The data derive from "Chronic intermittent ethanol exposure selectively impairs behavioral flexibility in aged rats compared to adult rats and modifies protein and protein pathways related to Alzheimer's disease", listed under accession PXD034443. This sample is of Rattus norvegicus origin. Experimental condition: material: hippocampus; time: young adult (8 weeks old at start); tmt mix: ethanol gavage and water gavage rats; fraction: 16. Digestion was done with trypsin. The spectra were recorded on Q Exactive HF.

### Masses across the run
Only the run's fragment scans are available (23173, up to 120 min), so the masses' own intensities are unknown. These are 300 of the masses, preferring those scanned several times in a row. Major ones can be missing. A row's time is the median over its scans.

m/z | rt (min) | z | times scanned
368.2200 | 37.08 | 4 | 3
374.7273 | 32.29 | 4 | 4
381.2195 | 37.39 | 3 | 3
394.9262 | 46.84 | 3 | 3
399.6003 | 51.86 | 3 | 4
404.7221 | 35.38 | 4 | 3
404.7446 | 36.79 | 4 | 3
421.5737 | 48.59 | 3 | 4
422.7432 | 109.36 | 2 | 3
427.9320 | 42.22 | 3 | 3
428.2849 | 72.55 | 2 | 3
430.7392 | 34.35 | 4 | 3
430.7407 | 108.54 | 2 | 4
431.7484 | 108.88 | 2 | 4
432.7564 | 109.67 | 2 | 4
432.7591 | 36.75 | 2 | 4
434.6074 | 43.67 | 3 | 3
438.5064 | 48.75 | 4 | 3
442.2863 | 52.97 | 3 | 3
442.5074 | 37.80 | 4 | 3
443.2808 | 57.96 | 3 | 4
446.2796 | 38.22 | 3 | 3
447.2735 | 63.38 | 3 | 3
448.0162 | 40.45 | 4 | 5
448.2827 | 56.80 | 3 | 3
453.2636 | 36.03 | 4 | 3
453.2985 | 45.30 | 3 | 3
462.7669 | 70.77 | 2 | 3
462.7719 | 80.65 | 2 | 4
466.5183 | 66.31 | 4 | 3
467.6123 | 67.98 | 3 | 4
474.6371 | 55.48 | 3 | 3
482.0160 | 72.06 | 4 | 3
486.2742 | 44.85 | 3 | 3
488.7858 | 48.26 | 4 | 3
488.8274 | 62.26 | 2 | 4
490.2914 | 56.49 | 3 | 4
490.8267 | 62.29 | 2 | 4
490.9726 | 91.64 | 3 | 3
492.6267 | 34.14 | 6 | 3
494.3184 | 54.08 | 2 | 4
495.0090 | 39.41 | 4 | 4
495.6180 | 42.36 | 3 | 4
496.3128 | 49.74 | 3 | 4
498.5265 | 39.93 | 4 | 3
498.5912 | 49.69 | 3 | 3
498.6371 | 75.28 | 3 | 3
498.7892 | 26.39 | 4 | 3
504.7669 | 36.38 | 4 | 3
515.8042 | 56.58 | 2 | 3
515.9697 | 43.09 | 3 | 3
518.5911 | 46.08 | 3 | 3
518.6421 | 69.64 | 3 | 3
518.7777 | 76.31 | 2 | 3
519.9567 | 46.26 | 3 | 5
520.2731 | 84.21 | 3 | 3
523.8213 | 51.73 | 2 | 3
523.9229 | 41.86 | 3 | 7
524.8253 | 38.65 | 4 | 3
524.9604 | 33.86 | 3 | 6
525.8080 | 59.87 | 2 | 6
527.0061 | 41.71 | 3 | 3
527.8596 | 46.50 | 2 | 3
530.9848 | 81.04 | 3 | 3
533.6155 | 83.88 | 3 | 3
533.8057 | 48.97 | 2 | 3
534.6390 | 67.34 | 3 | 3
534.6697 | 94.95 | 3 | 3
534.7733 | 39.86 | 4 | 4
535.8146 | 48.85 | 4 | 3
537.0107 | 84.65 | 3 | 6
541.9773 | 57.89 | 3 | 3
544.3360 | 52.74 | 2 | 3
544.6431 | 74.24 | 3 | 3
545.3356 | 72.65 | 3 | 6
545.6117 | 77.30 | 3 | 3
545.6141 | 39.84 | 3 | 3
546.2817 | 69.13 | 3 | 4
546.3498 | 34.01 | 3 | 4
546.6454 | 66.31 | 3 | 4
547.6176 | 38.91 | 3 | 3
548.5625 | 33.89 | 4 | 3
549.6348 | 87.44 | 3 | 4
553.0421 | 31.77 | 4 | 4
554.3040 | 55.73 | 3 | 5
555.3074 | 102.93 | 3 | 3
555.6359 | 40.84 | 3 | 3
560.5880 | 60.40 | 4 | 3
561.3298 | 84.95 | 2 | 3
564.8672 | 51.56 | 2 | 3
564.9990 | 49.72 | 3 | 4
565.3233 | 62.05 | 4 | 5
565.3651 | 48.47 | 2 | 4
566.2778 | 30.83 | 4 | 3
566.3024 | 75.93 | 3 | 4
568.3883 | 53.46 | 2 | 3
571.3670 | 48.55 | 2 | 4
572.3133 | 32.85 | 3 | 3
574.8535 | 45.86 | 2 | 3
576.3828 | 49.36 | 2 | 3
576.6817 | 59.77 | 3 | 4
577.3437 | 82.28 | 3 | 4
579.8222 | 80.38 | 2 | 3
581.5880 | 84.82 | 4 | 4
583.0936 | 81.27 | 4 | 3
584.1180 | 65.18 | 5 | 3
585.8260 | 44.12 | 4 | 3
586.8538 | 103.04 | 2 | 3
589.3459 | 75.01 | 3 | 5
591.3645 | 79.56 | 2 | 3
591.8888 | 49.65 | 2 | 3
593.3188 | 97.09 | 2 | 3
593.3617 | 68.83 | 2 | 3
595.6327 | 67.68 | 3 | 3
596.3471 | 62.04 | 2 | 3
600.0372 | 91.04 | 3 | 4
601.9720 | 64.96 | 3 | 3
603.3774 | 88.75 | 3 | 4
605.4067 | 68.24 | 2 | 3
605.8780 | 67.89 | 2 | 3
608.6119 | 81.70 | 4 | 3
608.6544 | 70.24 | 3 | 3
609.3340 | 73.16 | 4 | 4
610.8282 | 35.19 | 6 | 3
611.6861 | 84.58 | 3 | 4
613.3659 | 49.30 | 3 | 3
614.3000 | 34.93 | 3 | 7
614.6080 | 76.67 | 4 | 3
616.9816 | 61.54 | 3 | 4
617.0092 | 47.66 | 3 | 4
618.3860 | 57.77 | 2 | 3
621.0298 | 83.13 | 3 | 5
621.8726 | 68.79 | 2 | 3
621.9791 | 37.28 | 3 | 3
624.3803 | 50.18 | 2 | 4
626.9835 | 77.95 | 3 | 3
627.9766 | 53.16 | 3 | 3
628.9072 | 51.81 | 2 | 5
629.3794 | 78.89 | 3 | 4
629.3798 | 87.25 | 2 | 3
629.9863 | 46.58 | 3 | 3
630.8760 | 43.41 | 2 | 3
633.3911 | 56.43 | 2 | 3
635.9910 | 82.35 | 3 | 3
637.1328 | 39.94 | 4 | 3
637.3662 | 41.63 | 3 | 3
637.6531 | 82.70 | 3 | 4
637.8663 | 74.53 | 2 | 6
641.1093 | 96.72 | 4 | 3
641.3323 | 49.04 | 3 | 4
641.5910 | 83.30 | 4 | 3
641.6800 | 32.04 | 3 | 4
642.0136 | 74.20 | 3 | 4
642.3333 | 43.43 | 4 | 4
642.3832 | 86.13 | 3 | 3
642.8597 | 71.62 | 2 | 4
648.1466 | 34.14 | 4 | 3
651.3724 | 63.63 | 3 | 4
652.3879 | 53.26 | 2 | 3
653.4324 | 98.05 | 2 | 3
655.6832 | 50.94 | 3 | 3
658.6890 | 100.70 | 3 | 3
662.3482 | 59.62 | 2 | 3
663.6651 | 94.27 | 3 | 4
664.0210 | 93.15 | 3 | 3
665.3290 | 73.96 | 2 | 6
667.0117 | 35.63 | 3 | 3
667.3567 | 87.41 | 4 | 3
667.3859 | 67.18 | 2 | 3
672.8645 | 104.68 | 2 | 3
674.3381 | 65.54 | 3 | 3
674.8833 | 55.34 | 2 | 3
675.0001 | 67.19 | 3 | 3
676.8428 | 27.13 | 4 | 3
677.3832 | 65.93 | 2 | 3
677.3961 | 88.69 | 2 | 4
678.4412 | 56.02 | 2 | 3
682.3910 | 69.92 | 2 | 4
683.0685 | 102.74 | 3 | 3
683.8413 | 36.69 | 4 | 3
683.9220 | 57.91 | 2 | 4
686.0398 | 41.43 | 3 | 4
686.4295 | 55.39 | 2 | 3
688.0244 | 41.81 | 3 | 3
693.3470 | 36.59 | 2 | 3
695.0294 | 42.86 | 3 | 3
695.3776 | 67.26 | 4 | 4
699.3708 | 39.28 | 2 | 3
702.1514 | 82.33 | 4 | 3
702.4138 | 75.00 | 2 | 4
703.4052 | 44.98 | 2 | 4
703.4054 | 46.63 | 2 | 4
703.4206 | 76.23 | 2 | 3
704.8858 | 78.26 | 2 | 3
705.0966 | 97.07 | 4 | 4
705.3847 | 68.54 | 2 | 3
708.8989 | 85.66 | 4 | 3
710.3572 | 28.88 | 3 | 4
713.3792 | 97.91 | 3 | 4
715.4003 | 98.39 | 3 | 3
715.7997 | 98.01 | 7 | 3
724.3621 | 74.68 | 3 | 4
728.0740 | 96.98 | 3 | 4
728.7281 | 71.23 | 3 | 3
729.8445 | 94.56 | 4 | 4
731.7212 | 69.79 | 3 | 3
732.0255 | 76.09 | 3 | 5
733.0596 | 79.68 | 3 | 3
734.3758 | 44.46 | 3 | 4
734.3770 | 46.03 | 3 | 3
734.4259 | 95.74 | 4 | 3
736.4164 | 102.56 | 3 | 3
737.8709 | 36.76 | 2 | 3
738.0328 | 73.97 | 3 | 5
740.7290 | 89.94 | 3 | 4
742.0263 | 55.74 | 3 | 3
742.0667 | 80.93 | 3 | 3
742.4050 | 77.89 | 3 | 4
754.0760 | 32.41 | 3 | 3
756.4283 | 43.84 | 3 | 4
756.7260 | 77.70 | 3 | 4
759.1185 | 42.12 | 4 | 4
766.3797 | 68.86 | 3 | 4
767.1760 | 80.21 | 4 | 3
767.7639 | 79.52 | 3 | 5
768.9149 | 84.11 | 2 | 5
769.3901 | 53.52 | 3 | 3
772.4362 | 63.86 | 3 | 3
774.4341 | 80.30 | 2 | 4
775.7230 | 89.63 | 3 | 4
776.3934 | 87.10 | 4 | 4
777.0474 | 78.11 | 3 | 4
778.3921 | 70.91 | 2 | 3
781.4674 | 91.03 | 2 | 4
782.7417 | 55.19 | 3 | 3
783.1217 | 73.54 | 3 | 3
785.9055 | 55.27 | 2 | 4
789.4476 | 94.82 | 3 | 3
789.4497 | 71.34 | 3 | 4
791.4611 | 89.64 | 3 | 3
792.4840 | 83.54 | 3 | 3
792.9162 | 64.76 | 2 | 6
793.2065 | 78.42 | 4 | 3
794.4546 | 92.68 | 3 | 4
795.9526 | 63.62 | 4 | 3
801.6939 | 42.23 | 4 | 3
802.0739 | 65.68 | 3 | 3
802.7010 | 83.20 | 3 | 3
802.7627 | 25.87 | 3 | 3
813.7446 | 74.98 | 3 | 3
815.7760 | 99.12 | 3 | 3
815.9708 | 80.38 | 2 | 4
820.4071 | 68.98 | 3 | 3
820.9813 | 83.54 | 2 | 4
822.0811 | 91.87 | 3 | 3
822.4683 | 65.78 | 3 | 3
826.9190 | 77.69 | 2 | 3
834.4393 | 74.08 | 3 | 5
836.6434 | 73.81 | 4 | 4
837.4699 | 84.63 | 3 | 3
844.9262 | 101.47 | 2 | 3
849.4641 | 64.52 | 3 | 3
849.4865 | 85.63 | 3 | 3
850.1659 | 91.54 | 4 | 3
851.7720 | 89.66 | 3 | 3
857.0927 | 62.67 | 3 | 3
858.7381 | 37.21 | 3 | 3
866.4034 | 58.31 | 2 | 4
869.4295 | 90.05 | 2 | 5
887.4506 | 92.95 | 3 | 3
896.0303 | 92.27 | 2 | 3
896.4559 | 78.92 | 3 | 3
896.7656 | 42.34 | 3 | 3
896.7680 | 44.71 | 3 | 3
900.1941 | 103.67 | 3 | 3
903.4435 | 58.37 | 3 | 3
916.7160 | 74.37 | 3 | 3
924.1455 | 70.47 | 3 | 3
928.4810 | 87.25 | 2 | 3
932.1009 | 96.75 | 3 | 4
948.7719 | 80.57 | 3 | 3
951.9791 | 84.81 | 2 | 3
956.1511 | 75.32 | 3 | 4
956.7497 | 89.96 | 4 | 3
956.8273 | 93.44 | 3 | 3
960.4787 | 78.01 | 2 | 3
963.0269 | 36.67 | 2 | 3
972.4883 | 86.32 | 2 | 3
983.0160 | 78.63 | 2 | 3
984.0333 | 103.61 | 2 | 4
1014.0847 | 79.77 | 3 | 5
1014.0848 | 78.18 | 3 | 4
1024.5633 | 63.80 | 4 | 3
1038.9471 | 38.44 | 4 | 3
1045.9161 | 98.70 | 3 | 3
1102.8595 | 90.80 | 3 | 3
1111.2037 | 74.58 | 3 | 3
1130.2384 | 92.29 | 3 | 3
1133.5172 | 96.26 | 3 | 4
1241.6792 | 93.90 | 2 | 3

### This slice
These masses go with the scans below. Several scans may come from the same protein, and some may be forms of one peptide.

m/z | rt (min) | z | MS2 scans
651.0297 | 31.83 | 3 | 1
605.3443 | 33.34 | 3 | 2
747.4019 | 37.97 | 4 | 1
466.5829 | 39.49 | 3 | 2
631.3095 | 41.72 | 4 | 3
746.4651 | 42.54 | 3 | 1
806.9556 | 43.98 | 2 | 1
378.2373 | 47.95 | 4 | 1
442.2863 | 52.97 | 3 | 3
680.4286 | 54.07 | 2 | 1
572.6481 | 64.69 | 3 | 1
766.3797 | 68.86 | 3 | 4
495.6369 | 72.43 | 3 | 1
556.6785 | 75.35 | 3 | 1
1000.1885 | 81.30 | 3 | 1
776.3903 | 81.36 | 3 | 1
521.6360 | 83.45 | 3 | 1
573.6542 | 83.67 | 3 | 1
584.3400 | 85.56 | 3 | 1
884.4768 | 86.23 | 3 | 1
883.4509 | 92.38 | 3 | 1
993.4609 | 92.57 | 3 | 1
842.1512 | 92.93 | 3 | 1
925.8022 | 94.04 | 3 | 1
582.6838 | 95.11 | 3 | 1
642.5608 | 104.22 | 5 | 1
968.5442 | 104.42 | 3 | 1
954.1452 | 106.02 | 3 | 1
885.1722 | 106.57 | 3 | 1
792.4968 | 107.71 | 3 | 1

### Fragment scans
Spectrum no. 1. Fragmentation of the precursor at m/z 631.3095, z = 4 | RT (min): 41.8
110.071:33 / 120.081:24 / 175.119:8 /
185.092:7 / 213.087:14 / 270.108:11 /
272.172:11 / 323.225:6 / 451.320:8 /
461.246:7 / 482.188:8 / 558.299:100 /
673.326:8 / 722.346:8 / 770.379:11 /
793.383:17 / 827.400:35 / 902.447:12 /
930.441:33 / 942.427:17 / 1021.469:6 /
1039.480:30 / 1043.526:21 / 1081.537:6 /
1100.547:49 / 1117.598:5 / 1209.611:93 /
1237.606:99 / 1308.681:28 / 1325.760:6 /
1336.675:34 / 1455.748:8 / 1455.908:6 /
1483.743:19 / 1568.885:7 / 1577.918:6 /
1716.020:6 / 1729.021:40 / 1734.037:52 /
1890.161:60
Suggested sequence: (+304.21)-QC(+57.02)EAHLGHVFPDGPDPTGQR, confident
From: Methionine-R-sulfoxide reductase B2, mitochondrial (Msrb2, Q4FZX5)
Fragment matches: 110.071: H immonium; 120.081: F immonium; 175.119: y1; 185.092: internal PD-CO; 213.087: internal PD; 270.108: internal PDG; 461.246: y4; 482.188: internal PDGPD; 558.299: y5; 673.326: y6; 722.346: b3; 770.379: y7; 793.383: b4; 827.400: y8; 902.447: a5; 930.441: b5; 942.427: y9; 1021.469: y10-H2O; 1039.480: y10; 1043.526: b6; 1100.547: b7; 1209.611: a8; 1237.606: b8; 1308.681: a9; 1336.675: b9; 1455.748: a10; 1483.743: b10

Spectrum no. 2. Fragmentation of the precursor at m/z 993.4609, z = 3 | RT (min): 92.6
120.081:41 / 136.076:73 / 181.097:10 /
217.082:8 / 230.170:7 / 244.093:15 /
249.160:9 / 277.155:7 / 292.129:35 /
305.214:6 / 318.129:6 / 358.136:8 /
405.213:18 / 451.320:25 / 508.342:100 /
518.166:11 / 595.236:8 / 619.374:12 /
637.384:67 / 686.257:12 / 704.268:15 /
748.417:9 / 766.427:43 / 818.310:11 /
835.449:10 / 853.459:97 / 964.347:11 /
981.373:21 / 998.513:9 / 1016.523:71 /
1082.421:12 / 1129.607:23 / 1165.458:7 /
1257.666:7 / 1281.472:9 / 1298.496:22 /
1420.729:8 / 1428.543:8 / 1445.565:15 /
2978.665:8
Suggested sequence: NENC(+57.02)SVNYTTDFIYQLYSEEGK(+304.21), confident
From: ATP-dependent 6-phosphofructokinase, platelet type (Pfkp, P47860)
Fragment matches: 120.081: F immonium; 136.076: Y immonium; 217.082: internal TD; 244.093: b2; 249.160: internal IY-CO; 277.155: internal IY; 292.129: internal YQ; 305.214: intact tag; 318.129: internal TTD; 358.136: b3; 405.213: internal IYQ; 451.320: y1; 508.342: y2; 518.166: b4; 619.374: y3-H2O; 637.384: y3; 686.257: b6-H2O; 704.268: b6; 748.417: y4-H2O; 766.427: y4; 818.310: b7; 835.449: y5-H2O; 853.459: y5; 964.347: b8-NH3; 981.373: b8; 998.513: y6-H2O; 1016.523: y6; 1082.421: b9; 1129.607: y7; 1165.458: b10-H2O; 1257.666: y8; 1281.472: b11-NH3; 1298.496: b11; 1420.729: y9; 1428.543: b12-NH3; 1445.565: b12

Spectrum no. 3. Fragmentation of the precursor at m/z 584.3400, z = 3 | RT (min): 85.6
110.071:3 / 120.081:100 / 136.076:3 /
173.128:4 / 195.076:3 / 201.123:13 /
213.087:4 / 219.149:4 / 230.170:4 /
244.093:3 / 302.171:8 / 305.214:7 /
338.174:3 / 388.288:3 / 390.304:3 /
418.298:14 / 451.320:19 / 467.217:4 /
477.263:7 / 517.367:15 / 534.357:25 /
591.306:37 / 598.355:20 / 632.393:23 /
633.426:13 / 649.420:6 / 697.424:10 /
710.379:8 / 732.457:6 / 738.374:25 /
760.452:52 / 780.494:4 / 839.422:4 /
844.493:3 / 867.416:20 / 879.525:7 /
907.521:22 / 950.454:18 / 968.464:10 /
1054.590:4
Suggested sequence: (+304.21)-LVDQFFVM(+15.99)K(+304.21), confident
From: Dedicator of cytokinesis protein 4 (Dock4, A0A8I5ZNR8)
Fragment matches: 120.081: F immonium; 244.093: internal DQ; 305.214: intact tag; 390.304: a1; 418.298: b1; 451.320: y1; 517.367: b2; 534.357: y2-CH4SO; 598.355: y2; 632.393: b3; 633.426: y3-CH4SO; 697.424: y3; 732.457: a4; 760.452: b4; 780.494: y4-CH4SO; 844.493: y4; 879.525: a5; 907.521: b5; 1054.590: b6

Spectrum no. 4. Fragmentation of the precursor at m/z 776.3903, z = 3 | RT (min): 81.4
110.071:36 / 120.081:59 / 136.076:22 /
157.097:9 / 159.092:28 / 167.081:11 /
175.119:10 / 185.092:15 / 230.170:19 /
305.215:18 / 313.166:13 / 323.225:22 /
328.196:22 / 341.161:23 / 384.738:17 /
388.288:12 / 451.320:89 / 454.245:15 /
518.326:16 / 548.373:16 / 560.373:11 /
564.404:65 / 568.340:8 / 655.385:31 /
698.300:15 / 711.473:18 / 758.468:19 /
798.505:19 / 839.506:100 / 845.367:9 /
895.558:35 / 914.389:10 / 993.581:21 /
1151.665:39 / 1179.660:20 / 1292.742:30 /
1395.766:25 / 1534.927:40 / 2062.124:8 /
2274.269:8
Suggested sequence: SPSEPAEFC(+57.02)AQLDPSFIK(+304.21), fairly confident
From: 3-mercaptopyruvate sulfurtransferase (Mpst, P97532)
Fragment matches: 120.081: F immonium; 157.097: a2; 167.081: b2-H2O; 185.092: b2; 305.215: intact tag; 451.320: y1; 564.404: y2; 698.300: b7; 711.473: y3; 798.505: y4; 845.367: b8; 895.558: y5

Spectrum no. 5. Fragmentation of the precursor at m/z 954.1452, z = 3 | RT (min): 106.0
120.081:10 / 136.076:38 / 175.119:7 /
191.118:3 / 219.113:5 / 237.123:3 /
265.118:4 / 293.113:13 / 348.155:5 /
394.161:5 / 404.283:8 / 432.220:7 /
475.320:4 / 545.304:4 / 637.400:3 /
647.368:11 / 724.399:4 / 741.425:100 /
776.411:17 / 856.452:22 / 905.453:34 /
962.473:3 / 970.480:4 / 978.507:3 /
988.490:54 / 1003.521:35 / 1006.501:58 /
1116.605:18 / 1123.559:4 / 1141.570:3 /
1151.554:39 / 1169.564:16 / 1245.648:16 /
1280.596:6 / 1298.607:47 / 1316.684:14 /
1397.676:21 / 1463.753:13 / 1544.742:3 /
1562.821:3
Suggested sequence: (+304.21)-VAGDEETYEVFAELFDPVIQER, confident
From: Creatine kinase U-type, mitochondrial (Ckmt1, P25809)
Fragment matches: 120.081: F immonium; 136.076: Y immonium; 175.119: y1; 191.118: internal FA-CO; 219.113: internal FA; 237.123: internal TY-CO; 265.118: internal TY; 293.113: internal YE; 348.155: internal FAE; 394.161: internal ETY; 404.283: b1; 432.220: y3; 475.320: b2; 545.304: y4; 647.368: b4; 724.399: y6-NH3; 741.425: y6; 776.411: b5; 856.452: y7; 905.453: b6; 978.507: a7; 988.490: b7-H2O; 1003.521: y8; 1006.501: b7; 1116.605: y9; 1141.570: a8; 1151.554: b8-H2O; 1169.564: b8; 1245.648: y10; 1280.596: b9-H2O; 1298.607: b9; 1316.684: y11; 1397.676: b10; 1463.753: y12; 1544.742: b11; 1562.821: y13

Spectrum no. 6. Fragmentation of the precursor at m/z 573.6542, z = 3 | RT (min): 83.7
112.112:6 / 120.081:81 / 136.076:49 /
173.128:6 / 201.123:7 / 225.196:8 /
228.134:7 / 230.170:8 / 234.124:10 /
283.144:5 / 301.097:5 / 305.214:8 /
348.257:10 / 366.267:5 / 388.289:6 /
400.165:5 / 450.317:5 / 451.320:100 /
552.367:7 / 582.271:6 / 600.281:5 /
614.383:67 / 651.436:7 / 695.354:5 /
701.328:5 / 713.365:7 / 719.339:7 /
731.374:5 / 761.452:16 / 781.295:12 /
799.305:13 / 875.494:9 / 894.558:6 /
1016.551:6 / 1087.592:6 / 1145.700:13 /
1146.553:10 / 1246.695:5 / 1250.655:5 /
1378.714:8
Suggested sequence: IGC(+57.02)TVSLLNFYK(+304.21), fairly confident
From: Dedicator of cytokinesis protein 4 (Dock4, A0A8I5ZNR8)
Fragment matches: 120.081: F immonium; 136.076: Y immonium; 173.128: internal TV-CO; 201.123: internal TV; 228.134: internal LN; 305.214: intact tag; 451.320: y1; 600.281: b6-H2O; 614.383: y2; 713.365: b7-H2O; 731.374: b7; 761.452: y3; 875.494: y4

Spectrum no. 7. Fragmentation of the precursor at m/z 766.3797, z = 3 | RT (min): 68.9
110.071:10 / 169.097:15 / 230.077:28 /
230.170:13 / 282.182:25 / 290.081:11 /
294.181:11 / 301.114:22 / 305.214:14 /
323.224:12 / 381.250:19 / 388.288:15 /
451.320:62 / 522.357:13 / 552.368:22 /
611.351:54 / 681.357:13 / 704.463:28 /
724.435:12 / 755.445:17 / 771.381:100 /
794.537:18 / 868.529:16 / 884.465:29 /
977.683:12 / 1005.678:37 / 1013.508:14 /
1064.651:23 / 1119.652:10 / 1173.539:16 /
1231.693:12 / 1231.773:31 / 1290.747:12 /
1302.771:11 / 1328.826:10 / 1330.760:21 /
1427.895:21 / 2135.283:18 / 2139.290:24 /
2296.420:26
Suggested sequence: NDAPALVITTQC(+57.02)EIC(+57.02)C(+57.02)K(+304.21), confident
From: Vacuolar protein sorting 13 homolog A (Vps13a, A0A8I5ZVN0)
Fragment matches: 230.077: b2; 282.182: internal PAL; 301.114: b3; 305.214: intact tag; 381.250: internal PALV; 451.320: y1; 611.351: y2; 681.357: b7; 771.381: y3; 884.465: y4; 1013.508: y5; 1173.539: y6

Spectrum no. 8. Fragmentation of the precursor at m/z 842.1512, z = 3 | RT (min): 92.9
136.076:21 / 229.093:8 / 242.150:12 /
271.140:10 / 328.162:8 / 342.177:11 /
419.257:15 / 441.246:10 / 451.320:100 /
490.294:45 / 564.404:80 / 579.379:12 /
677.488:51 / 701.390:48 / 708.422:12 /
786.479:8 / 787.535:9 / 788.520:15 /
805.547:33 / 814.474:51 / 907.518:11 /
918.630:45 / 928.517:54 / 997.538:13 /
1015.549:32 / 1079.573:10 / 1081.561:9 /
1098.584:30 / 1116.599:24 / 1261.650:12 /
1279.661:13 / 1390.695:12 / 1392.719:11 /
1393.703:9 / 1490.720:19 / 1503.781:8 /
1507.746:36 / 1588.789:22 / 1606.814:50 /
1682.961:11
Suggested sequence: (+304.21)-NAPNLNSTYNNVLQLIK(+304.21), confident
From: Vacuolar protein sorting 13 homolog A (Vps13a, A0A8I5ZVN0)
Fragment matches: 136.076: Y immonium; 229.093: internal NN; 242.150: internal LQ; 328.162: internal NNV; 342.177: internal NLN; 419.257: b1; 441.246: internal NNVL; 451.320: y1; 490.294: b2; 564.404: y2; 677.488: y3; 701.390: b4; 786.479: a5; 787.535: y4-H2O; 788.520: y4-NH3; 805.547: y4; 814.474: b5; 918.630: y5; 928.517: b6; 997.538: b7-H2O; 1015.549: b7; 1098.584: b8-H2O; 1116.599: b8; 1261.650: b9-H2O; 1279.661: b9; 1393.703: b10; 1490.720: b11-NH3; 1507.746: b11; 1606.814: b12

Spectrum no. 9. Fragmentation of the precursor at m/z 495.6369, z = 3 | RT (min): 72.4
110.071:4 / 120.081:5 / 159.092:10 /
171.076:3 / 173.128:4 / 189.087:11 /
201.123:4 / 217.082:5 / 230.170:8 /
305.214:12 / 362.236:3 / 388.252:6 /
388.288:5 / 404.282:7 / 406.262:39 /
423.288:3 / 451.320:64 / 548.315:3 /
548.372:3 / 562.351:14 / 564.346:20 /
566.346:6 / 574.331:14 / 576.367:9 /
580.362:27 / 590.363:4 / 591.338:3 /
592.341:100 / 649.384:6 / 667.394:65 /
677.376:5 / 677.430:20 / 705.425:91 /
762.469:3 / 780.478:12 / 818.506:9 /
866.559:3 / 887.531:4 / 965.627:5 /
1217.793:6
Suggested sequence: (+304.21)-TWLLSEK(+304.21), confident
From: Protein kish (Tmem167b, D3ZSX4)
Fragment matches: 159.092: W immonium; 173.128: internal LS-CO; 189.087: internal SE-CO; 201.123: internal LS; 217.082: internal SE; 305.214: intact tag; 406.262: b1; 451.320: y1; 562.351: y2-H2O; 564.346: a2; 574.331: b2-H2O; 580.362: y2; 592.341: b2; 649.384: y3-H2O; 667.394: y3; 677.430: a3; 705.425: b3; 762.469: y4-H2O; 780.478: y4; 818.506: b4; 887.531: b5-H2O

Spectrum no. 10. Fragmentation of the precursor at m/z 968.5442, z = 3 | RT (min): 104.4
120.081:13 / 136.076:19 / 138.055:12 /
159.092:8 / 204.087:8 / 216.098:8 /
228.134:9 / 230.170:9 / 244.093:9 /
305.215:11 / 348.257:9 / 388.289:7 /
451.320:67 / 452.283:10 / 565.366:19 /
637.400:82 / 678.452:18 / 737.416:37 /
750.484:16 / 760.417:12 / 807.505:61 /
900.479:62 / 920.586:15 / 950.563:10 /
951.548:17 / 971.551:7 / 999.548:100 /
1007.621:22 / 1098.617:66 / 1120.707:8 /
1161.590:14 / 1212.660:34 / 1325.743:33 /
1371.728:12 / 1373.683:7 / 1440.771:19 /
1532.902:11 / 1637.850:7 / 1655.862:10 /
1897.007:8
Suggested sequence: (+304.21)-FLGDYVVNLDQSQLSLGIWK(+304.21), confident
From: Vacuolar protein sorting 13 homolog A (Vps13a, A0A8I5ZVN0)
Fragment matches: 120.081: F immonium; 136.076: Y immonium; 159.092: W immonium; 216.098: internal QS; 228.134: internal NL; 244.093: internal DQ; 305.215: intact tag; 451.320: y1; 452.283: b1; 565.366: b2; 637.400: y2; 737.416: b4; 750.484: y3; 807.505: y4; 900.479: b5; 920.586: y5; 971.551: a6; 999.548: b6; 1007.621: y6; 1098.617: b7; 1120.707: y7; 1212.660: b8; 1325.743: b9; 1440.771: b10; 1637.850: b12-H2O; 1655.862: b12; 1897.007: b14

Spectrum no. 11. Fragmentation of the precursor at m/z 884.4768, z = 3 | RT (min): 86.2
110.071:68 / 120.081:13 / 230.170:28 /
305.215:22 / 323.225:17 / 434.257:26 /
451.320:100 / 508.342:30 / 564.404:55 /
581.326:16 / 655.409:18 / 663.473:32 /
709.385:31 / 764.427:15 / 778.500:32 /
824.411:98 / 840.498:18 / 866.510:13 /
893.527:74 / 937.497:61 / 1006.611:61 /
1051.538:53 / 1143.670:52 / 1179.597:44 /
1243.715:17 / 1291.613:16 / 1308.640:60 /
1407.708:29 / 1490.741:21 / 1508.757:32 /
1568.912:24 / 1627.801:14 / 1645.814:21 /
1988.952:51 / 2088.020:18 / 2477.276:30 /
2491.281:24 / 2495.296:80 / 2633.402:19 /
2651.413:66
Suggested sequence: (+304.21)-EFQDLNQEVTHLDDVLK(+304.21), confident
From: Rho family-interacting cell polarization regulator 2 (Ripor2, Q7TP54)
Fragment matches: 110.071: H immonium; 120.081: F immonium; 305.215: intact tag; 434.257: b1; 451.320: y1; 564.404: y2; 581.326: b2; 663.473: y3; 709.385: b3; 778.500: y4; 824.411: b4; 893.527: y5; 937.497: b5; 1006.611: y6; 1051.538: b6; 1143.670: y7; 1179.597: b7; 1291.613: b8-NH3; 1308.640: b8; 1407.708: b9; 1490.741: b10-H2O; 1508.757: b10; 1627.801: b11-H2O; 1645.814: b11; 1988.952: b14; 2088.020: b15; 2651.413: precursor

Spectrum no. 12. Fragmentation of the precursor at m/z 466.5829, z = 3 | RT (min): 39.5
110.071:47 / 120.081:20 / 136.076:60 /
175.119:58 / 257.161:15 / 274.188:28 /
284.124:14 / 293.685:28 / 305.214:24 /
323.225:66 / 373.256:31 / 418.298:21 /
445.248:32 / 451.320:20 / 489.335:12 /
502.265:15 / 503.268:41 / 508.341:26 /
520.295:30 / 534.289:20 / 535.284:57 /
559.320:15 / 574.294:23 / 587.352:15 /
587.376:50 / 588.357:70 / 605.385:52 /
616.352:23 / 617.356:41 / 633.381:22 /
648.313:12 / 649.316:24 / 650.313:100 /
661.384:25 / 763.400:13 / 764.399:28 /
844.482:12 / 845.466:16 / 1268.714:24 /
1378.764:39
Suggested sequence: (+304.21)-IADGYEQAAR, confident
From: T-complex protein 1 subunit epsilon (Cct5, Q68FQ0)
Fragment matches: 136.076: Y immonium; 175.119: y1; 305.214: intact tag; 418.298: b1; 445.248: y4; 489.335: b2; 574.294: y5; 661.384: b4

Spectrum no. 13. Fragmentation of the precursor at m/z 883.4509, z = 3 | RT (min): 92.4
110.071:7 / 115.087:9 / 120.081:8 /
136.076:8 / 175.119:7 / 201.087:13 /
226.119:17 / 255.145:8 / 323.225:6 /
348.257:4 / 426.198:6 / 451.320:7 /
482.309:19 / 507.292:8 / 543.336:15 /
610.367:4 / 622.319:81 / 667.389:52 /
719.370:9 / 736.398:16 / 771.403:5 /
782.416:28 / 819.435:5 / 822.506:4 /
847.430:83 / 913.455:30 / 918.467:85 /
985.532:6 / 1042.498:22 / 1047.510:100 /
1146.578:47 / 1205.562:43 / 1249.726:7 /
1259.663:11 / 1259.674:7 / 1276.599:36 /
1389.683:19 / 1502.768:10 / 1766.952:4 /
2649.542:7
Suggested sequence: (+304.21)-AMDPQAEVLLAYEMN(+0.98)GQPLPR, confident
From: Sulfite oxidase, mitochondrial (Suox, Q07116)
Fragment matches: 136.076: Y immonium; 175.119: y1; 201.087: internal AE; 226.119: internal PQ; 255.145: y2-NH3; 348.257: a1; 426.198: internal PQAE; 482.309: y4; 507.292: b2; 610.367: y5; 622.319: b3; 667.389: y6; 719.370: b4; 782.416: y7; 819.435: a5; 847.430: b5; 913.455: y8; 918.467: b6; 1042.498: y9; 1047.510: b7; 1146.578: b8; 1205.562: y10; 1259.663: b9; 1276.599: y11; 1389.683: y12; 1502.768: y13

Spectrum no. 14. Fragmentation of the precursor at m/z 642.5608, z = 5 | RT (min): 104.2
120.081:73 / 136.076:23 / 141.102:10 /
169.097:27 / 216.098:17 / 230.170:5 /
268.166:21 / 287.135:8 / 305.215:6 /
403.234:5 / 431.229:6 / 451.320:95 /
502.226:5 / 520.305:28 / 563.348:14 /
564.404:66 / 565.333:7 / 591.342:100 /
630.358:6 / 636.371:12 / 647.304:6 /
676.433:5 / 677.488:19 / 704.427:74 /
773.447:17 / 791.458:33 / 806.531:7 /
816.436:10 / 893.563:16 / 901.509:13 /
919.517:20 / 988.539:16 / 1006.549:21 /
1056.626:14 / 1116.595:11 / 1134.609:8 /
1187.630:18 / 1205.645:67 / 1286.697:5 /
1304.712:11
Suggested sequence: (+304.21)-GTGALSQSQAVFLSSFPAVYSELLK(+304.21), confident
From: Dedicator of cytokinesis protein 4 (Dock4, A0A8I5ZNR8)
Fragment matches: 120.081: F immonium; 136.076: Y immonium; 141.102: internal PA-CO; 169.097: internal PA; 216.098: internal SQ; 268.166: internal PAV; 287.135: internal SQA; 305.215: intact tag; 431.229: internal PAVY; 451.320: y1; 520.305: b3; 563.348: a4; 564.404: y2; 591.342: b4; 647.304: internal PAVYSE; 676.433: a5; 677.488: y3; 704.427: b5; 773.447: b6-H2O; 791.458: b6; 806.531: y4; 893.563: y5; 901.509: b7-H2O; 919.517: b7; 988.539: b8-H2O; 1006.549: b8; 1056.626: y6; 1116.595: b9-H2O; 1134.609: b9; 1187.630: b10-H2O; 1205.645: b10; 1286.697: b11-H2O; 1304.712: b11

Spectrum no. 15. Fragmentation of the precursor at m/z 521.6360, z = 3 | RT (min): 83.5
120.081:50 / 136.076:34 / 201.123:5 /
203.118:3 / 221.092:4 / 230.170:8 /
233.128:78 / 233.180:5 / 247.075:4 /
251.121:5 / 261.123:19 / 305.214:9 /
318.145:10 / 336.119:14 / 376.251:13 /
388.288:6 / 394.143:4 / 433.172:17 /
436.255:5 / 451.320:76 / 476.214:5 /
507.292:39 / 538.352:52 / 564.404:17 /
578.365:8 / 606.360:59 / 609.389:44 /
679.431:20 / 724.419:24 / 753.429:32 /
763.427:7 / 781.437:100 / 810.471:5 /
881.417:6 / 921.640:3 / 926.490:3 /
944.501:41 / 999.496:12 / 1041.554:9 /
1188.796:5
Suggested sequence: (+304.21)-AMVFMDIK(+304.21), confident
From: Vacuolar protein sorting 13 homolog A (Vps13a, A0A8I5ZVN0)
Fragment matches: 120.081: F immonium; 305.214: intact tag; 376.251: b1; 394.143: internal FMD; 451.320: y1; 507.292: b2; 564.404: y2; 578.365: a3; 606.360: b3; 679.431: y3; 753.429: b4; 810.471: y4; 999.496: b6

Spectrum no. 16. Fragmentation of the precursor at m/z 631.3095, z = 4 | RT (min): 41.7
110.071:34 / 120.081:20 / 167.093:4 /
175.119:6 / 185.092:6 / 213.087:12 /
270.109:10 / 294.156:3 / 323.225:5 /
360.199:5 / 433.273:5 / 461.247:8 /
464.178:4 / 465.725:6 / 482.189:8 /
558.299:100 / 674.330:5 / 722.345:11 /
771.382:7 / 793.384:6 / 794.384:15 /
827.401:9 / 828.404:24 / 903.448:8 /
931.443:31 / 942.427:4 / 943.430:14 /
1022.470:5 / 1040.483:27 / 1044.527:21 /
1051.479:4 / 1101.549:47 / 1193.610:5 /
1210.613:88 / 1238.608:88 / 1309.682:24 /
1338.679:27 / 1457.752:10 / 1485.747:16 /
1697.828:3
Same precursor as scan 1 and at about the same time. Recurring here: that scan's b3, b4, y1, y4, y5, y8 and y9.
Suggested sequence: (+304.21)-QC(+57.02)EAHLGHVFPDGPDPTGQR, confident
From: Methionine-R-sulfoxide reductase B2, mitochondrial (Msrb2, Q4FZX5)
Fragment matches: 110.071: H immonium; 120.081: F immonium; 175.119: y1; 270.109: internal PDG; 294.156: internal GHV; 360.199: y3; 433.273: b1; 461.247: y4; 465.725: b5^2+; 482.189: internal PDGPD; 558.299: y5; 722.345: b3; 793.384: b4; 827.401: y8; 942.427: y9

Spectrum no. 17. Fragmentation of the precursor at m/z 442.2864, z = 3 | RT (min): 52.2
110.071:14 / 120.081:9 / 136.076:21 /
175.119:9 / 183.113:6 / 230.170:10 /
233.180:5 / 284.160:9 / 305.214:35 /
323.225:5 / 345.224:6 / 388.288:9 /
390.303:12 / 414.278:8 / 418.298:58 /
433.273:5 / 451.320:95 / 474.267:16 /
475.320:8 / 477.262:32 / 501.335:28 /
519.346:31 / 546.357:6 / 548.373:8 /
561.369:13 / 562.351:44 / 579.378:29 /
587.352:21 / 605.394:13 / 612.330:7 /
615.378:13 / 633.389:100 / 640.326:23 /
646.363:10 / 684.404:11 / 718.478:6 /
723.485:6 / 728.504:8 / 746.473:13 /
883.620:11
Suggested sequence: (+304.21)-LGSAIQK(+304.21), fairly confident
From: DNA polymerase epsilon catalytic subunit (Pole, D3Z8X4)
Fragment matches: 305.214: intact tag; 390.303: a1; 418.298: b1; 451.320: y1; 475.320: b2; 561.369: y2-H2O; 562.351: b3; 579.378: y2; 605.394: a4; 615.378: b4-H2O; 633.389: b4; 718.478: a5; 746.473: b5

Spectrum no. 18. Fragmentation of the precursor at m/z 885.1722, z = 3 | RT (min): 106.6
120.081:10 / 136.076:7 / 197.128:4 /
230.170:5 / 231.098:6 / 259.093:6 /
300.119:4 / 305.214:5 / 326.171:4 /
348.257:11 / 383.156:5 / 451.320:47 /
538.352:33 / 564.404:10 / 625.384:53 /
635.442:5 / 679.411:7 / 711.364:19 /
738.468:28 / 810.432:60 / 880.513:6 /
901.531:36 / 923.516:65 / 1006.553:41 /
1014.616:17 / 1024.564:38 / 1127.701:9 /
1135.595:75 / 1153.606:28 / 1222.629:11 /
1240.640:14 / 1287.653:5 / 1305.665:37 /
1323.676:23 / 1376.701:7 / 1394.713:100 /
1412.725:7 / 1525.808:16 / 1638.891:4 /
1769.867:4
Suggested sequence: (+304.21)-DGSFVLTESTAILIYLSSK(+304.21) isolated at M+1, confident
From: Glutathione S-transferase theta-2 (Gstt2, P30713)
Fragment matches: 120.081: F immonium; 136.076: Y immonium; 231.098: internal TE; 305.214: intact tag; 451.320: y1; 538.352: y2; 625.384: y3; 711.364: b4; 738.468: y4; 810.432: b5; 901.531: y5; 923.516: b6; 1006.553: b7-H2O; 1014.616: y6; 1024.564: b7; 1127.701: y7; 1135.595: b8-H2O; 1153.606: b8; 1222.629: b9-H2O; 1240.640: b9; 1323.676: b10-H2O; 1394.713: b11-H2O; 1412.725: b11; 1525.808: b12; 1638.891: b13

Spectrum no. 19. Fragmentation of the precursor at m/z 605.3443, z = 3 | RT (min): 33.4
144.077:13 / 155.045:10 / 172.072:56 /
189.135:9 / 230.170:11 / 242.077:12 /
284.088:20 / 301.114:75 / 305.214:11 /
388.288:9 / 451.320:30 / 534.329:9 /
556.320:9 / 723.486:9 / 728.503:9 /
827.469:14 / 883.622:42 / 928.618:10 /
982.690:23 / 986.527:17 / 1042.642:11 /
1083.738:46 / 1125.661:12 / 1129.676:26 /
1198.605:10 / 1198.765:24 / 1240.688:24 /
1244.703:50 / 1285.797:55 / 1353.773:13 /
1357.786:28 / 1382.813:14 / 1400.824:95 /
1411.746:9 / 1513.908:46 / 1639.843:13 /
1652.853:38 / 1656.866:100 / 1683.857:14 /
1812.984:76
Suggested sequence: NGEIDSDTVK(+304.21)K(+304.21), confident
From: ATP-dependent 6-phosphofructokinase, platelet type (Pfkp, P47860)
Fragment matches: 144.077: a2; 155.045: b2-NH3; 172.072: b2; 284.088: b3-NH3; 301.114: b3; 305.214: intact tag; 451.320: y1; 883.622: y2; 982.690: y3; 1083.738: y4; 1198.765: y5; 1285.797: y6; 1382.813: y7-H2O; 1400.824: y7; 1513.908: y8

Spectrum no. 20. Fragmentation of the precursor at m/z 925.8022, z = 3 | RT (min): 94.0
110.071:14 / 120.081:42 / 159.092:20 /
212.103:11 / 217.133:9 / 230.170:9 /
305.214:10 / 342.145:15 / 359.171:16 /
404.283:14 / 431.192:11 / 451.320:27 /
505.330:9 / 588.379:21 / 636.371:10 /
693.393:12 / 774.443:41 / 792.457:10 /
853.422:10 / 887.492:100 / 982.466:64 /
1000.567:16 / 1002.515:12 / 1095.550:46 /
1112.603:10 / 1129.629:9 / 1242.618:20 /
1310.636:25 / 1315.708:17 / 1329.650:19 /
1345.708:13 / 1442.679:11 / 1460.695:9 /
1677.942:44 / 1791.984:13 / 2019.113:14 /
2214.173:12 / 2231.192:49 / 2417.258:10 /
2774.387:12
Suggested sequence: (+304.21)-VTMGC(+57.02)EIFSMWQNLGEHK(+304.21), confident
From: Dedicator of cytokinesis protein 4 (Dock4, A0A8I5ZNR8)
Fragment matches: 110.071: H immonium; 120.081: F immonium; 159.092: W immonium; 305.214: intact tag; 404.283: b1; 451.320: y1; 505.330: b2; 588.379: y2; 636.371: b3; 693.393: b4; 774.443: y4; 853.422: b5; 982.466: b6; 1095.550: b7; 1112.603: y7-NH3; 1129.629: y7; 1242.618: b8; 1315.708: y8; 1329.650: b9; 1442.679: b10-H2O; 1460.695: b10

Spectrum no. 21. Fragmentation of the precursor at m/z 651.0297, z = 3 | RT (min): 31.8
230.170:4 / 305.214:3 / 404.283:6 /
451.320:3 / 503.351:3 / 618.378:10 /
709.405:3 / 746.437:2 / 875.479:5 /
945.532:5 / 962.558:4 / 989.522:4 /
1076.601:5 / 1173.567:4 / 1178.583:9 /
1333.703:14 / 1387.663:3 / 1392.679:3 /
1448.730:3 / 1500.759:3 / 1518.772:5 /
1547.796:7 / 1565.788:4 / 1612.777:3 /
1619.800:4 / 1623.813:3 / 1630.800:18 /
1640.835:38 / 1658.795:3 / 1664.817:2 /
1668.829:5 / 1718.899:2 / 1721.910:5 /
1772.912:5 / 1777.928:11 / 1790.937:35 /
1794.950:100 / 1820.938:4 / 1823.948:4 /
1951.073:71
Suggested sequence: (+304.21)-VVDQENPREEK(+304.21), confident
From: Vacuolar protein sorting 13 homolog A (Vps13a, A0A8I5ZVN0)
Fragment matches: 305.214: intact tag; 404.283: b1; 451.320: y1; 503.351: b2; 618.378: b3; 709.405: y3; 746.437: b4; 875.479: b5; 945.532: y5-NH3; 962.558: y5; 989.522: b6; 1076.601: y6; 1333.703: y8; 1448.730: y9; 1500.759: b10; 1547.796: y10; 1951.073: precursor

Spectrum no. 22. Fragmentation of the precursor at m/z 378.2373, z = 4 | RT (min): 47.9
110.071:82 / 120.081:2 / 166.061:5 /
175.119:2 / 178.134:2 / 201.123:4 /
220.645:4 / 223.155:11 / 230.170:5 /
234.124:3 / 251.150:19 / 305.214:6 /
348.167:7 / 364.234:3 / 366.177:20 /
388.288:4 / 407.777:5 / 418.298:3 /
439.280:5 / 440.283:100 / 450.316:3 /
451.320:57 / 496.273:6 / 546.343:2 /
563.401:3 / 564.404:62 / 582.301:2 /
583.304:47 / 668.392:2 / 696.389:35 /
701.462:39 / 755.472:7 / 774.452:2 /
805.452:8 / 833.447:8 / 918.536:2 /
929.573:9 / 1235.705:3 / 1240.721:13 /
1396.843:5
Suggested sequence: (+304.21)-LYDLHLK(+304.21), confident
From: Dedicator of cytokinesis protein 4 (Dock4, A0A8I5ZNR8)
Fragment matches: 110.071: H immonium; 223.155: internal LH-CO; 251.150: internal LH; 305.214: intact tag; 364.234: internal LHL; 366.177: internal DLH; 407.777: y4^2+; 418.298: b1; 451.320: y1; 564.404: y2; 668.392: a3; 696.389: b3; 701.462: y3; 755.472: precursor^2+; 929.573: y5

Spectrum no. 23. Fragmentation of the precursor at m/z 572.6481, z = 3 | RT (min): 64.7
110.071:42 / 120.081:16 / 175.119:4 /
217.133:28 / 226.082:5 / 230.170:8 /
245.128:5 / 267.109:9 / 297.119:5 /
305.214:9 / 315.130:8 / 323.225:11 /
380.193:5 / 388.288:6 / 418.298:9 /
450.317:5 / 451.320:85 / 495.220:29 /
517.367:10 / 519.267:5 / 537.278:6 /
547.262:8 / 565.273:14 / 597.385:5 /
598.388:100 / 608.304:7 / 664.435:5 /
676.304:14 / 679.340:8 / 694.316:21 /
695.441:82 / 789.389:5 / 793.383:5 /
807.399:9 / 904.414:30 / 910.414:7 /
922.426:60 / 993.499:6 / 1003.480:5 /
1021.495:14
Suggested sequence: ENALHELDVPFK(+304.21), confident
From: Vacuolar protein sorting 13 homolog A (Vps13a, A0A8I5ZVN0)
Fragment matches: 110.071: H immonium; 120.081: F immonium; 217.133: internal PF-CO; 226.082: b2-H2O; 245.128: internal PF; 267.109: internal HE; 297.119: b3-H2O; 305.214: intact tag; 315.130: b3; 380.193: internal LHE; 451.320: y1; 495.220: internal HELD; 537.278: a5; 547.262: b5-H2O; 565.273: b5; 598.388: y2; 676.304: b6-H2O; 694.316: b6; 695.441: y3; 789.389: b7-H2O; 807.399: b7; 904.414: b8-H2O; 922.426: b8; 993.499: a9; 1003.480: b9-H2O; 1021.495: b9

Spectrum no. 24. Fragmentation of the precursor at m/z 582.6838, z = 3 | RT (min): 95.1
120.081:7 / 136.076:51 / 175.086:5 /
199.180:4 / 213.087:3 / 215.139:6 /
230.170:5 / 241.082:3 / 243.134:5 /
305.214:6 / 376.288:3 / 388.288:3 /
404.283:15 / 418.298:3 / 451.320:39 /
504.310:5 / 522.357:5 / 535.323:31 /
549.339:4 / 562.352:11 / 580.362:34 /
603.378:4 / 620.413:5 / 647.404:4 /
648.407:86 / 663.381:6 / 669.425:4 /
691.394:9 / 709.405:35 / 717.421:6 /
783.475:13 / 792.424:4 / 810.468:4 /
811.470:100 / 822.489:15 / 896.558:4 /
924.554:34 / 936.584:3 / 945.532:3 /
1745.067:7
Suggested sequence: (+304.21)-VMLYLLEEK(+304.21), confident
From: Huntingtin-associated protein 1 (Hap1, P54256)
Fragment matches: 136.076: Y immonium; 215.139: internal LE-CO; 243.134: internal LE; 305.214: intact tag; 376.288: a1; 404.283: b1; 451.320: y1; 535.323: b2; 562.352: y2-H2O; 580.362: y2; 620.413: a3; 648.407: b3; 691.394: y3-H2O; 709.405: y3; 783.475: a4; 811.470: b4; 822.489: y4; 896.558: a5; 924.554: b5

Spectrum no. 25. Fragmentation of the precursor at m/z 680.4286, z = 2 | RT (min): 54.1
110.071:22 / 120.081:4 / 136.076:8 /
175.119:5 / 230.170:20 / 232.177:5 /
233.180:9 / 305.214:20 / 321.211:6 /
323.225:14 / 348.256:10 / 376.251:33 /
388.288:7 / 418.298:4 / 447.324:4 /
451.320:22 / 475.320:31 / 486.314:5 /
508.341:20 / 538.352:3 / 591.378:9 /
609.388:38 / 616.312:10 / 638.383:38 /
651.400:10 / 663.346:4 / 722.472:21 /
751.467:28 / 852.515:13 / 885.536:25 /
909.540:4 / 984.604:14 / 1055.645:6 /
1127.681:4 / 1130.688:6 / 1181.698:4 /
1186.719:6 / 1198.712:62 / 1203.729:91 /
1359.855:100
Suggested sequence: (+304.21)-AVYITGK(+304.21), confident
From: Vacuolar protein sorting 13 homolog A (Vps13a, A0A8I5ZVN0)
Fragment matches: 136.076: Y immonium; 305.214: intact tag; 348.256: a1; 376.251: b1; 447.324: a2; 451.320: y1; 475.320: b2; 508.341: y2; 591.378: y3-H2O; 609.388: y3; 638.383: b3; 722.472: y4; 751.467: b4; 852.515: b5; 885.536: y5; 909.540: b6; 984.604: y6; 1359.855: precursor

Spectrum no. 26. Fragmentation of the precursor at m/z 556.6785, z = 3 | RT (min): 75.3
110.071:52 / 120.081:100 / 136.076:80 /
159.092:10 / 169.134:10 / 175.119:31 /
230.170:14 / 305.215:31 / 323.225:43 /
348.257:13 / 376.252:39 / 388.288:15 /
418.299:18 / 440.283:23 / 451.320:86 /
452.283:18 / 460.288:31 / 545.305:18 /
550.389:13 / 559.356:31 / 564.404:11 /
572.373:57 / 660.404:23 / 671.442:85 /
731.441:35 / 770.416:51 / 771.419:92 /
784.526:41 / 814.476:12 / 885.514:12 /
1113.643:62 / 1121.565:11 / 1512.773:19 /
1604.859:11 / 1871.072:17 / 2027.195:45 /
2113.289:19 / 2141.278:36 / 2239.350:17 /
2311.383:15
Suggested sequence: (+304.21)-APVVLIPQSPVSR isolated at M+1, confident
From: Vacuolar protein sorting 13 homolog A (Vps13a, A0A8I5ZVN0)
Fragment matches: 175.119: y1; 305.215: intact tag; 348.257: a1; 376.252: b1; 545.305: y5; 572.373: b3; 671.442: b4; 770.416: y7; 771.419: y7 M+1; 784.526: b5

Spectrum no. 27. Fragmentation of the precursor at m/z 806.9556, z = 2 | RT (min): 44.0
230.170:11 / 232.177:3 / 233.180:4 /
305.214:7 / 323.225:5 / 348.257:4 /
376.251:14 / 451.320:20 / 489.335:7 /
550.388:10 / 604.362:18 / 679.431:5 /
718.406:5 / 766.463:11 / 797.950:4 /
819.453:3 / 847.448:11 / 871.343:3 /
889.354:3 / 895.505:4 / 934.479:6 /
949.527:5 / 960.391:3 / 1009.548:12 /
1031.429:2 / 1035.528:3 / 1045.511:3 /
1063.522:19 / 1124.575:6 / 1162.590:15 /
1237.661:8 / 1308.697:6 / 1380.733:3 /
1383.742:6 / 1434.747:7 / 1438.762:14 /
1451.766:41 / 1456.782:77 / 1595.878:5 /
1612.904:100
Suggested sequence: (+304.21)-ALDNESEVK(+304.21), confident
From: Contactin-4 (Cntn4, Q62845)
Fragment matches: 305.214: intact tag; 348.257: a1; 376.251: b1; 451.320: y1; 489.335: b2; 550.388: y2; 604.362: b3; 679.431: y3; 718.406: b4; 766.463: y4; 797.950: precursor-H2O^2+; 819.453: a5; 847.448: b5; 895.505: y5; 934.479: b6; 1009.548: y6; 1035.528: a7; 1045.511: b7-H2O; 1063.522: b7; 1124.575: y7; 1162.590: b8; 1237.661: y8; 1612.904: precursor

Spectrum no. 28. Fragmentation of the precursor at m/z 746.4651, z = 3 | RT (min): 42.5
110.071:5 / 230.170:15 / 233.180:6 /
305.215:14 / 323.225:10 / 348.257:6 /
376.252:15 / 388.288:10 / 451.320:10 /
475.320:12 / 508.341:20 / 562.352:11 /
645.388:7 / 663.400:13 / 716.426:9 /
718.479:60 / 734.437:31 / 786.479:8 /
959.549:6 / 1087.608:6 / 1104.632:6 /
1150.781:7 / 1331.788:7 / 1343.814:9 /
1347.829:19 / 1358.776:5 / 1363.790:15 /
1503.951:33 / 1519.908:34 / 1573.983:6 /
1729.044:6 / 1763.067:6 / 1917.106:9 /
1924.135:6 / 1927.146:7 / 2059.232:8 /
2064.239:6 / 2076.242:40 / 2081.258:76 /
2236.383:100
Suggested sequence: (+304.21)-AVSTAPQQK(+304.21)PIGK(+304.21), confident
From: non-specific serine/threonine protein kinase (Srpk2, A0A8I6GM61)
Fragment matches: 305.215: intact tag; 348.257: a1; 376.252: b1; 451.320: y1; 475.320: b2; 508.341: y2; 562.352: b3; 645.388: b4-H2O; 663.400: b4; 716.426: b5-H2O; 718.479: y4; 734.437: b5; 786.479: internal PQQK(+304.21); 959.549: b7; 1087.608: b8; 1150.781: y5; 1503.951: y8; 1519.908: b9; 1763.067: y11

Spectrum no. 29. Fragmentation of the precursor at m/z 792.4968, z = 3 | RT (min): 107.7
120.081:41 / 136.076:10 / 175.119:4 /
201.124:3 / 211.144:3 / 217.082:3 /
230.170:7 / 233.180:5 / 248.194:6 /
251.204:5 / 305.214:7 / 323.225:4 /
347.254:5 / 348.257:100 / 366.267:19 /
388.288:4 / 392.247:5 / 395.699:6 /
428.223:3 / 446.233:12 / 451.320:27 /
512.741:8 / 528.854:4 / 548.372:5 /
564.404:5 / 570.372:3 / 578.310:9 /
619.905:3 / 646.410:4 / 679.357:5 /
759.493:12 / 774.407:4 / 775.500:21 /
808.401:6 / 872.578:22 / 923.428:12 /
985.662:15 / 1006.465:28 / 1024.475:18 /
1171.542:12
Suggested sequence: (+304.21)-DLILLLATVASSVPNLK(+304.21), fairly confident
From: Cytidine and dCMP deaminase domain-containing protein 1 (Cdadc1, A0ABK0LUG3)
Fragment matches: 305.214: intact tag; 392.247: a1; 451.320: y1; 564.404: y2; 646.410: b3; 759.493: b4; 775.500: y4; 872.578: b5; 985.662: b6

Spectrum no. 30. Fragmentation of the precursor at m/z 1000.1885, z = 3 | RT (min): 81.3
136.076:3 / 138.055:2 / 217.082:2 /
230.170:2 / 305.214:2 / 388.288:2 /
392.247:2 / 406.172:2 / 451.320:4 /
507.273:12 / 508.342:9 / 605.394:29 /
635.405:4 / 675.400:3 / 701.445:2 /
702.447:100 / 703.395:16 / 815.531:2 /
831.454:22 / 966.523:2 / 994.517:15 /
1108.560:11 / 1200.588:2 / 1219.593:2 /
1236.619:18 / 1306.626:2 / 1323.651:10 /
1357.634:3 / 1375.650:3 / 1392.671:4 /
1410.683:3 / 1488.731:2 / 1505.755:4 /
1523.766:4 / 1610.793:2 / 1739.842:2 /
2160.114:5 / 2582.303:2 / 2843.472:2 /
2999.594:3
Suggested sequence: (+304.21)-SDPVQYNQSSLSEIEDSLPPGK(+304.21), confident
From: Vacuolar protein sorting 13 homolog A (Vps13a, A0A8I5ZVN0)
Fragment matches: 136.076: Y immonium; 217.082: internal SE; 305.214: intact tag; 392.247: b1; 406.172: internal QYN; 451.320: y1; 507.273: b2; 508.342: y2; 605.394: y3; 675.400: a4; 702.447: y4; 703.395: b4; 815.531: y5; 831.454: b5; 966.523: a6; 994.517: b6; 1108.560: b7; 1219.593: b8-NH3; 1236.619: b8; 1306.626: b9-NH3; 1323.651: b9; 1392.671: b10-H2O; 1410.683: b10; 1505.755: b11-H2O; 1523.766: b11; 1610.793: b12; 1739.842: b13

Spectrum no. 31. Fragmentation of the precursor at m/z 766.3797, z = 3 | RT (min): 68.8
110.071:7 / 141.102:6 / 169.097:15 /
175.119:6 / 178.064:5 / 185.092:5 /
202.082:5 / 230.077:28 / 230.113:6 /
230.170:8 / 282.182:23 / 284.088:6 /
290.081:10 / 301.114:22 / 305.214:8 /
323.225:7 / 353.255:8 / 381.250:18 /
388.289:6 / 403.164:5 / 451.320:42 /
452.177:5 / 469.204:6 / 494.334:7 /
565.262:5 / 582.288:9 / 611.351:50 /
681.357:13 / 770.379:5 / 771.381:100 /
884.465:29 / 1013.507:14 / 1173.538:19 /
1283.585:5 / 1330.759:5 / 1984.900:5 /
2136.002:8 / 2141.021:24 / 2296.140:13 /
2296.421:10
Same precursor as scan 7 and at about the same time. Shared peaks include that scan's b3, b7, y1, y2, y3, y4, y5 and y6.
Suggested sequence: NDAPALVITTQC(+57.02)EIC(+57.02)C(+57.02)K(+304.21), confident
From: Vacuolar protein sorting 13 homolog A (Vps13a, A0A8I5ZVN0)
Fragment matches: 141.102: internal AP-CO; 169.097: internal AP; 202.082: a2; 230.077: b2; 230.113: internal TQ; 282.182: internal PAL; 284.088: b3-NH3; 290.081: internal C(+57.02)E; 301.114: b3; 305.214: intact tag; 381.250: internal PALV; 403.164: internal C(+57.02)EI; 451.320: y1; 452.177: b5-NH3; 469.204: b5; 494.334: internal PALVI; 565.262: b6-NH3; 582.288: b6; 611.351: y2; 681.357: b7; 771.381: y3; 884.465: y4; 1013.507: y5; 1173.538: y6; 1283.585: y7-H2O

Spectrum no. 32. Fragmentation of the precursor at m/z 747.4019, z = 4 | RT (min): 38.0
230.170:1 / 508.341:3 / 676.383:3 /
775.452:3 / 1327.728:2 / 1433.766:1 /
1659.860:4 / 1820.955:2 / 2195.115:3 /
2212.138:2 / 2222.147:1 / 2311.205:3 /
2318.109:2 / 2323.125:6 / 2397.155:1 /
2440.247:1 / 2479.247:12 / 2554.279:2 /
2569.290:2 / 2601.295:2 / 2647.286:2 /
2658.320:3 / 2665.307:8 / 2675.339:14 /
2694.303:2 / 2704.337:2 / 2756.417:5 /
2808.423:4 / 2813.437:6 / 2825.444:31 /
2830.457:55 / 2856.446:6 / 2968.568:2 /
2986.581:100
Suggested sequence: (+304.21)-LEEVPGGQGRPEAGRPASEAADGK(+304.21), fairly confident
From: Membrane associated guanylate kinase, WW and PDZ domain containing 2 (Magi2, A0A8I6AQ06)
Fragment matches: 508.341: y2; 676.383: b3; 775.452: b4; 1327.728: b10; 1433.766: y12; 1659.860: y14; 1820.955: b15-NH3; 2195.115: y20-NH3; 2212.138: y20; 2222.147: b19; 2311.205: y21; 2440.247: y22; 2479.247: b22; 2569.290: y23; 2986.581: precursor

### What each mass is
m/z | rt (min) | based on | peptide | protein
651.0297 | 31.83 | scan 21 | (+304.21)-VVDQENPREEK(+304.21) | Vps13a
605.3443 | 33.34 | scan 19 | NGEIDSDTVK(+304.21)K(+304.21) | Pfkp
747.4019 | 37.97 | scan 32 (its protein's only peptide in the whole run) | (+304.21)-LEEVPGGQGRPEAGRPASEAADGK(+304.21) | Magi2 (rests on one peptide)
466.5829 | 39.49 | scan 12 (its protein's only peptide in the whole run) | (+304.21)-IADGYEQAAR | Cct5 (rests on one peptide)
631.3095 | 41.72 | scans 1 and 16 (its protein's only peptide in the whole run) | (+304.21)-QC(+57.02)EAHLGHVFPDGPDPTGQR | Msrb2 (rests on one peptide)
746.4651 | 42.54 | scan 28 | (+304.21)-AVSTAPQQK(+304.21)PIGK(+304.21) | Srpk2
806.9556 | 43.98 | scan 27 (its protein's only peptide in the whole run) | (+304.21)-ALDNESEVK(+304.21) | Cntn4 (rests on one peptide)
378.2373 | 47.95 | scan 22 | (+304.21)-LYDLHLK(+304.21) | Dock4
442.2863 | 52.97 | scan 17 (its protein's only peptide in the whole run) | (+304.21)-LGSAIQK(+304.21) | Pole (rests on one peptide)
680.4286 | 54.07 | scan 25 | (+304.21)-AVYITGK(+304.21) | Vps13a
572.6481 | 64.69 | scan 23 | ENALHELDVPFK(+304.21) | Vps13a
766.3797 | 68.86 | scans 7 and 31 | NDAPALVITTQC(+57.02)EIC(+57.02)C(+57.02)K(+304.21) | Vps13a
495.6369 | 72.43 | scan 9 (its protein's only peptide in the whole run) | (+304.21)-TWLLSEK(+304.21) | Tmem167b (rests on one peptide)
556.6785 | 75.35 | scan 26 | (+304.21)-APVVLIPQSPVSR isolated at M+1 | Vps13a
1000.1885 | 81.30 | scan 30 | (+304.21)-SDPVQYNQSSLSEIEDSLPPGK(+304.21) | Vps13a
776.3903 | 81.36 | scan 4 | SPSEPAEFC(+57.02)AQLDPSFIK(+304.21) | Mpst
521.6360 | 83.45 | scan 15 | (+304.21)-AMVFMDIK(+304.21) | Vps13a
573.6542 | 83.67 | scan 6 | IGC(+57.02)TVSLLNFYK(+304.21) | Dock4
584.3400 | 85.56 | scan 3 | (+304.21)-LVDQFFVM(+15.99)K(+304.21) | Dock4
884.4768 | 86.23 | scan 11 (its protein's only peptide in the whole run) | (+304.21)-EFQDLNQEVTHLDDVLK(+304.21) | Ripor2 (rests on one peptide)
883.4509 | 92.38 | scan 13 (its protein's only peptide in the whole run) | (+304.21)-AMDPQAEVLLAYEMN(+0.98)GQPLPR | Suox (rests on one peptide)
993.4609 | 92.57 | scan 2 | NENC(+57.02)SVNYTTDFIYQLYSEEGK(+304.21) | Pfkp
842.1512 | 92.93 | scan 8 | (+304.21)-NAPNLNSTYNNVLQLIK(+304.21) | Vps13a
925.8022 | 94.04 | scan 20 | (+304.21)-VTMGC(+57.02)EIFSMWQNLGEHK(+304.21) | Dock4
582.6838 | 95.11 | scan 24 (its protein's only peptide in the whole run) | (+304.21)-VMLYLLEEK(+304.21) | Hap1 (rests on one peptide)
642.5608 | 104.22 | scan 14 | (+304.21)-GTGALSQSQAVFLSSFPAVYSELLK(+304.21) | Dock4
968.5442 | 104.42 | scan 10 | (+304.21)-FLGDYVVNLDQSQLSLGIWK(+304.21) | Vps13a
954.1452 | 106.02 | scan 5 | (+304.21)-VAGDEETYEVFAELFDPVIQER | Ckmt1
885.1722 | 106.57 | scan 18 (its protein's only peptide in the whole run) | (+304.21)-DGSFVLTESTAILIYLSSK(+304.21) isolated at M+1 | Gstt2 (rests on one peptide)
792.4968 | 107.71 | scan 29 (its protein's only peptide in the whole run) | (+304.21)-DLILLLATVASSVPNLK(+304.21) | Cdadc1 (rests on one peptide)

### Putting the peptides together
- Scans 2 and 19: 2 peptides of ATP-dependent 6-phosphofructokinase, platelet type (Pfkp, P47860). These scans cover residues 151-161 and 638-659 of its 788 residues.
- Scans 3, 6, 14, 20 and 22: 5 peptides of Dedicator of cytokinesis protein 4 (Dock4, A0A8I5ZNR8). These scans cover residues 752-776, 1042-1059, 1188-1199, 1215-1221 and 1585-1593 of its 1978 residues.
- Scans 7, 8, 10, 15, 21, 23, 25, 26, 30 and 31: 9 peptides of Vacuolar protein sorting 13 homolog A (Vps13a, A0A8I5ZVN0). These scans cover residues 14-33, 45-56, 125-135, 751-758, 968-984, 1110-1116, 1211-1223, 1565-1581 and 2513-2534 of its 3456 residues.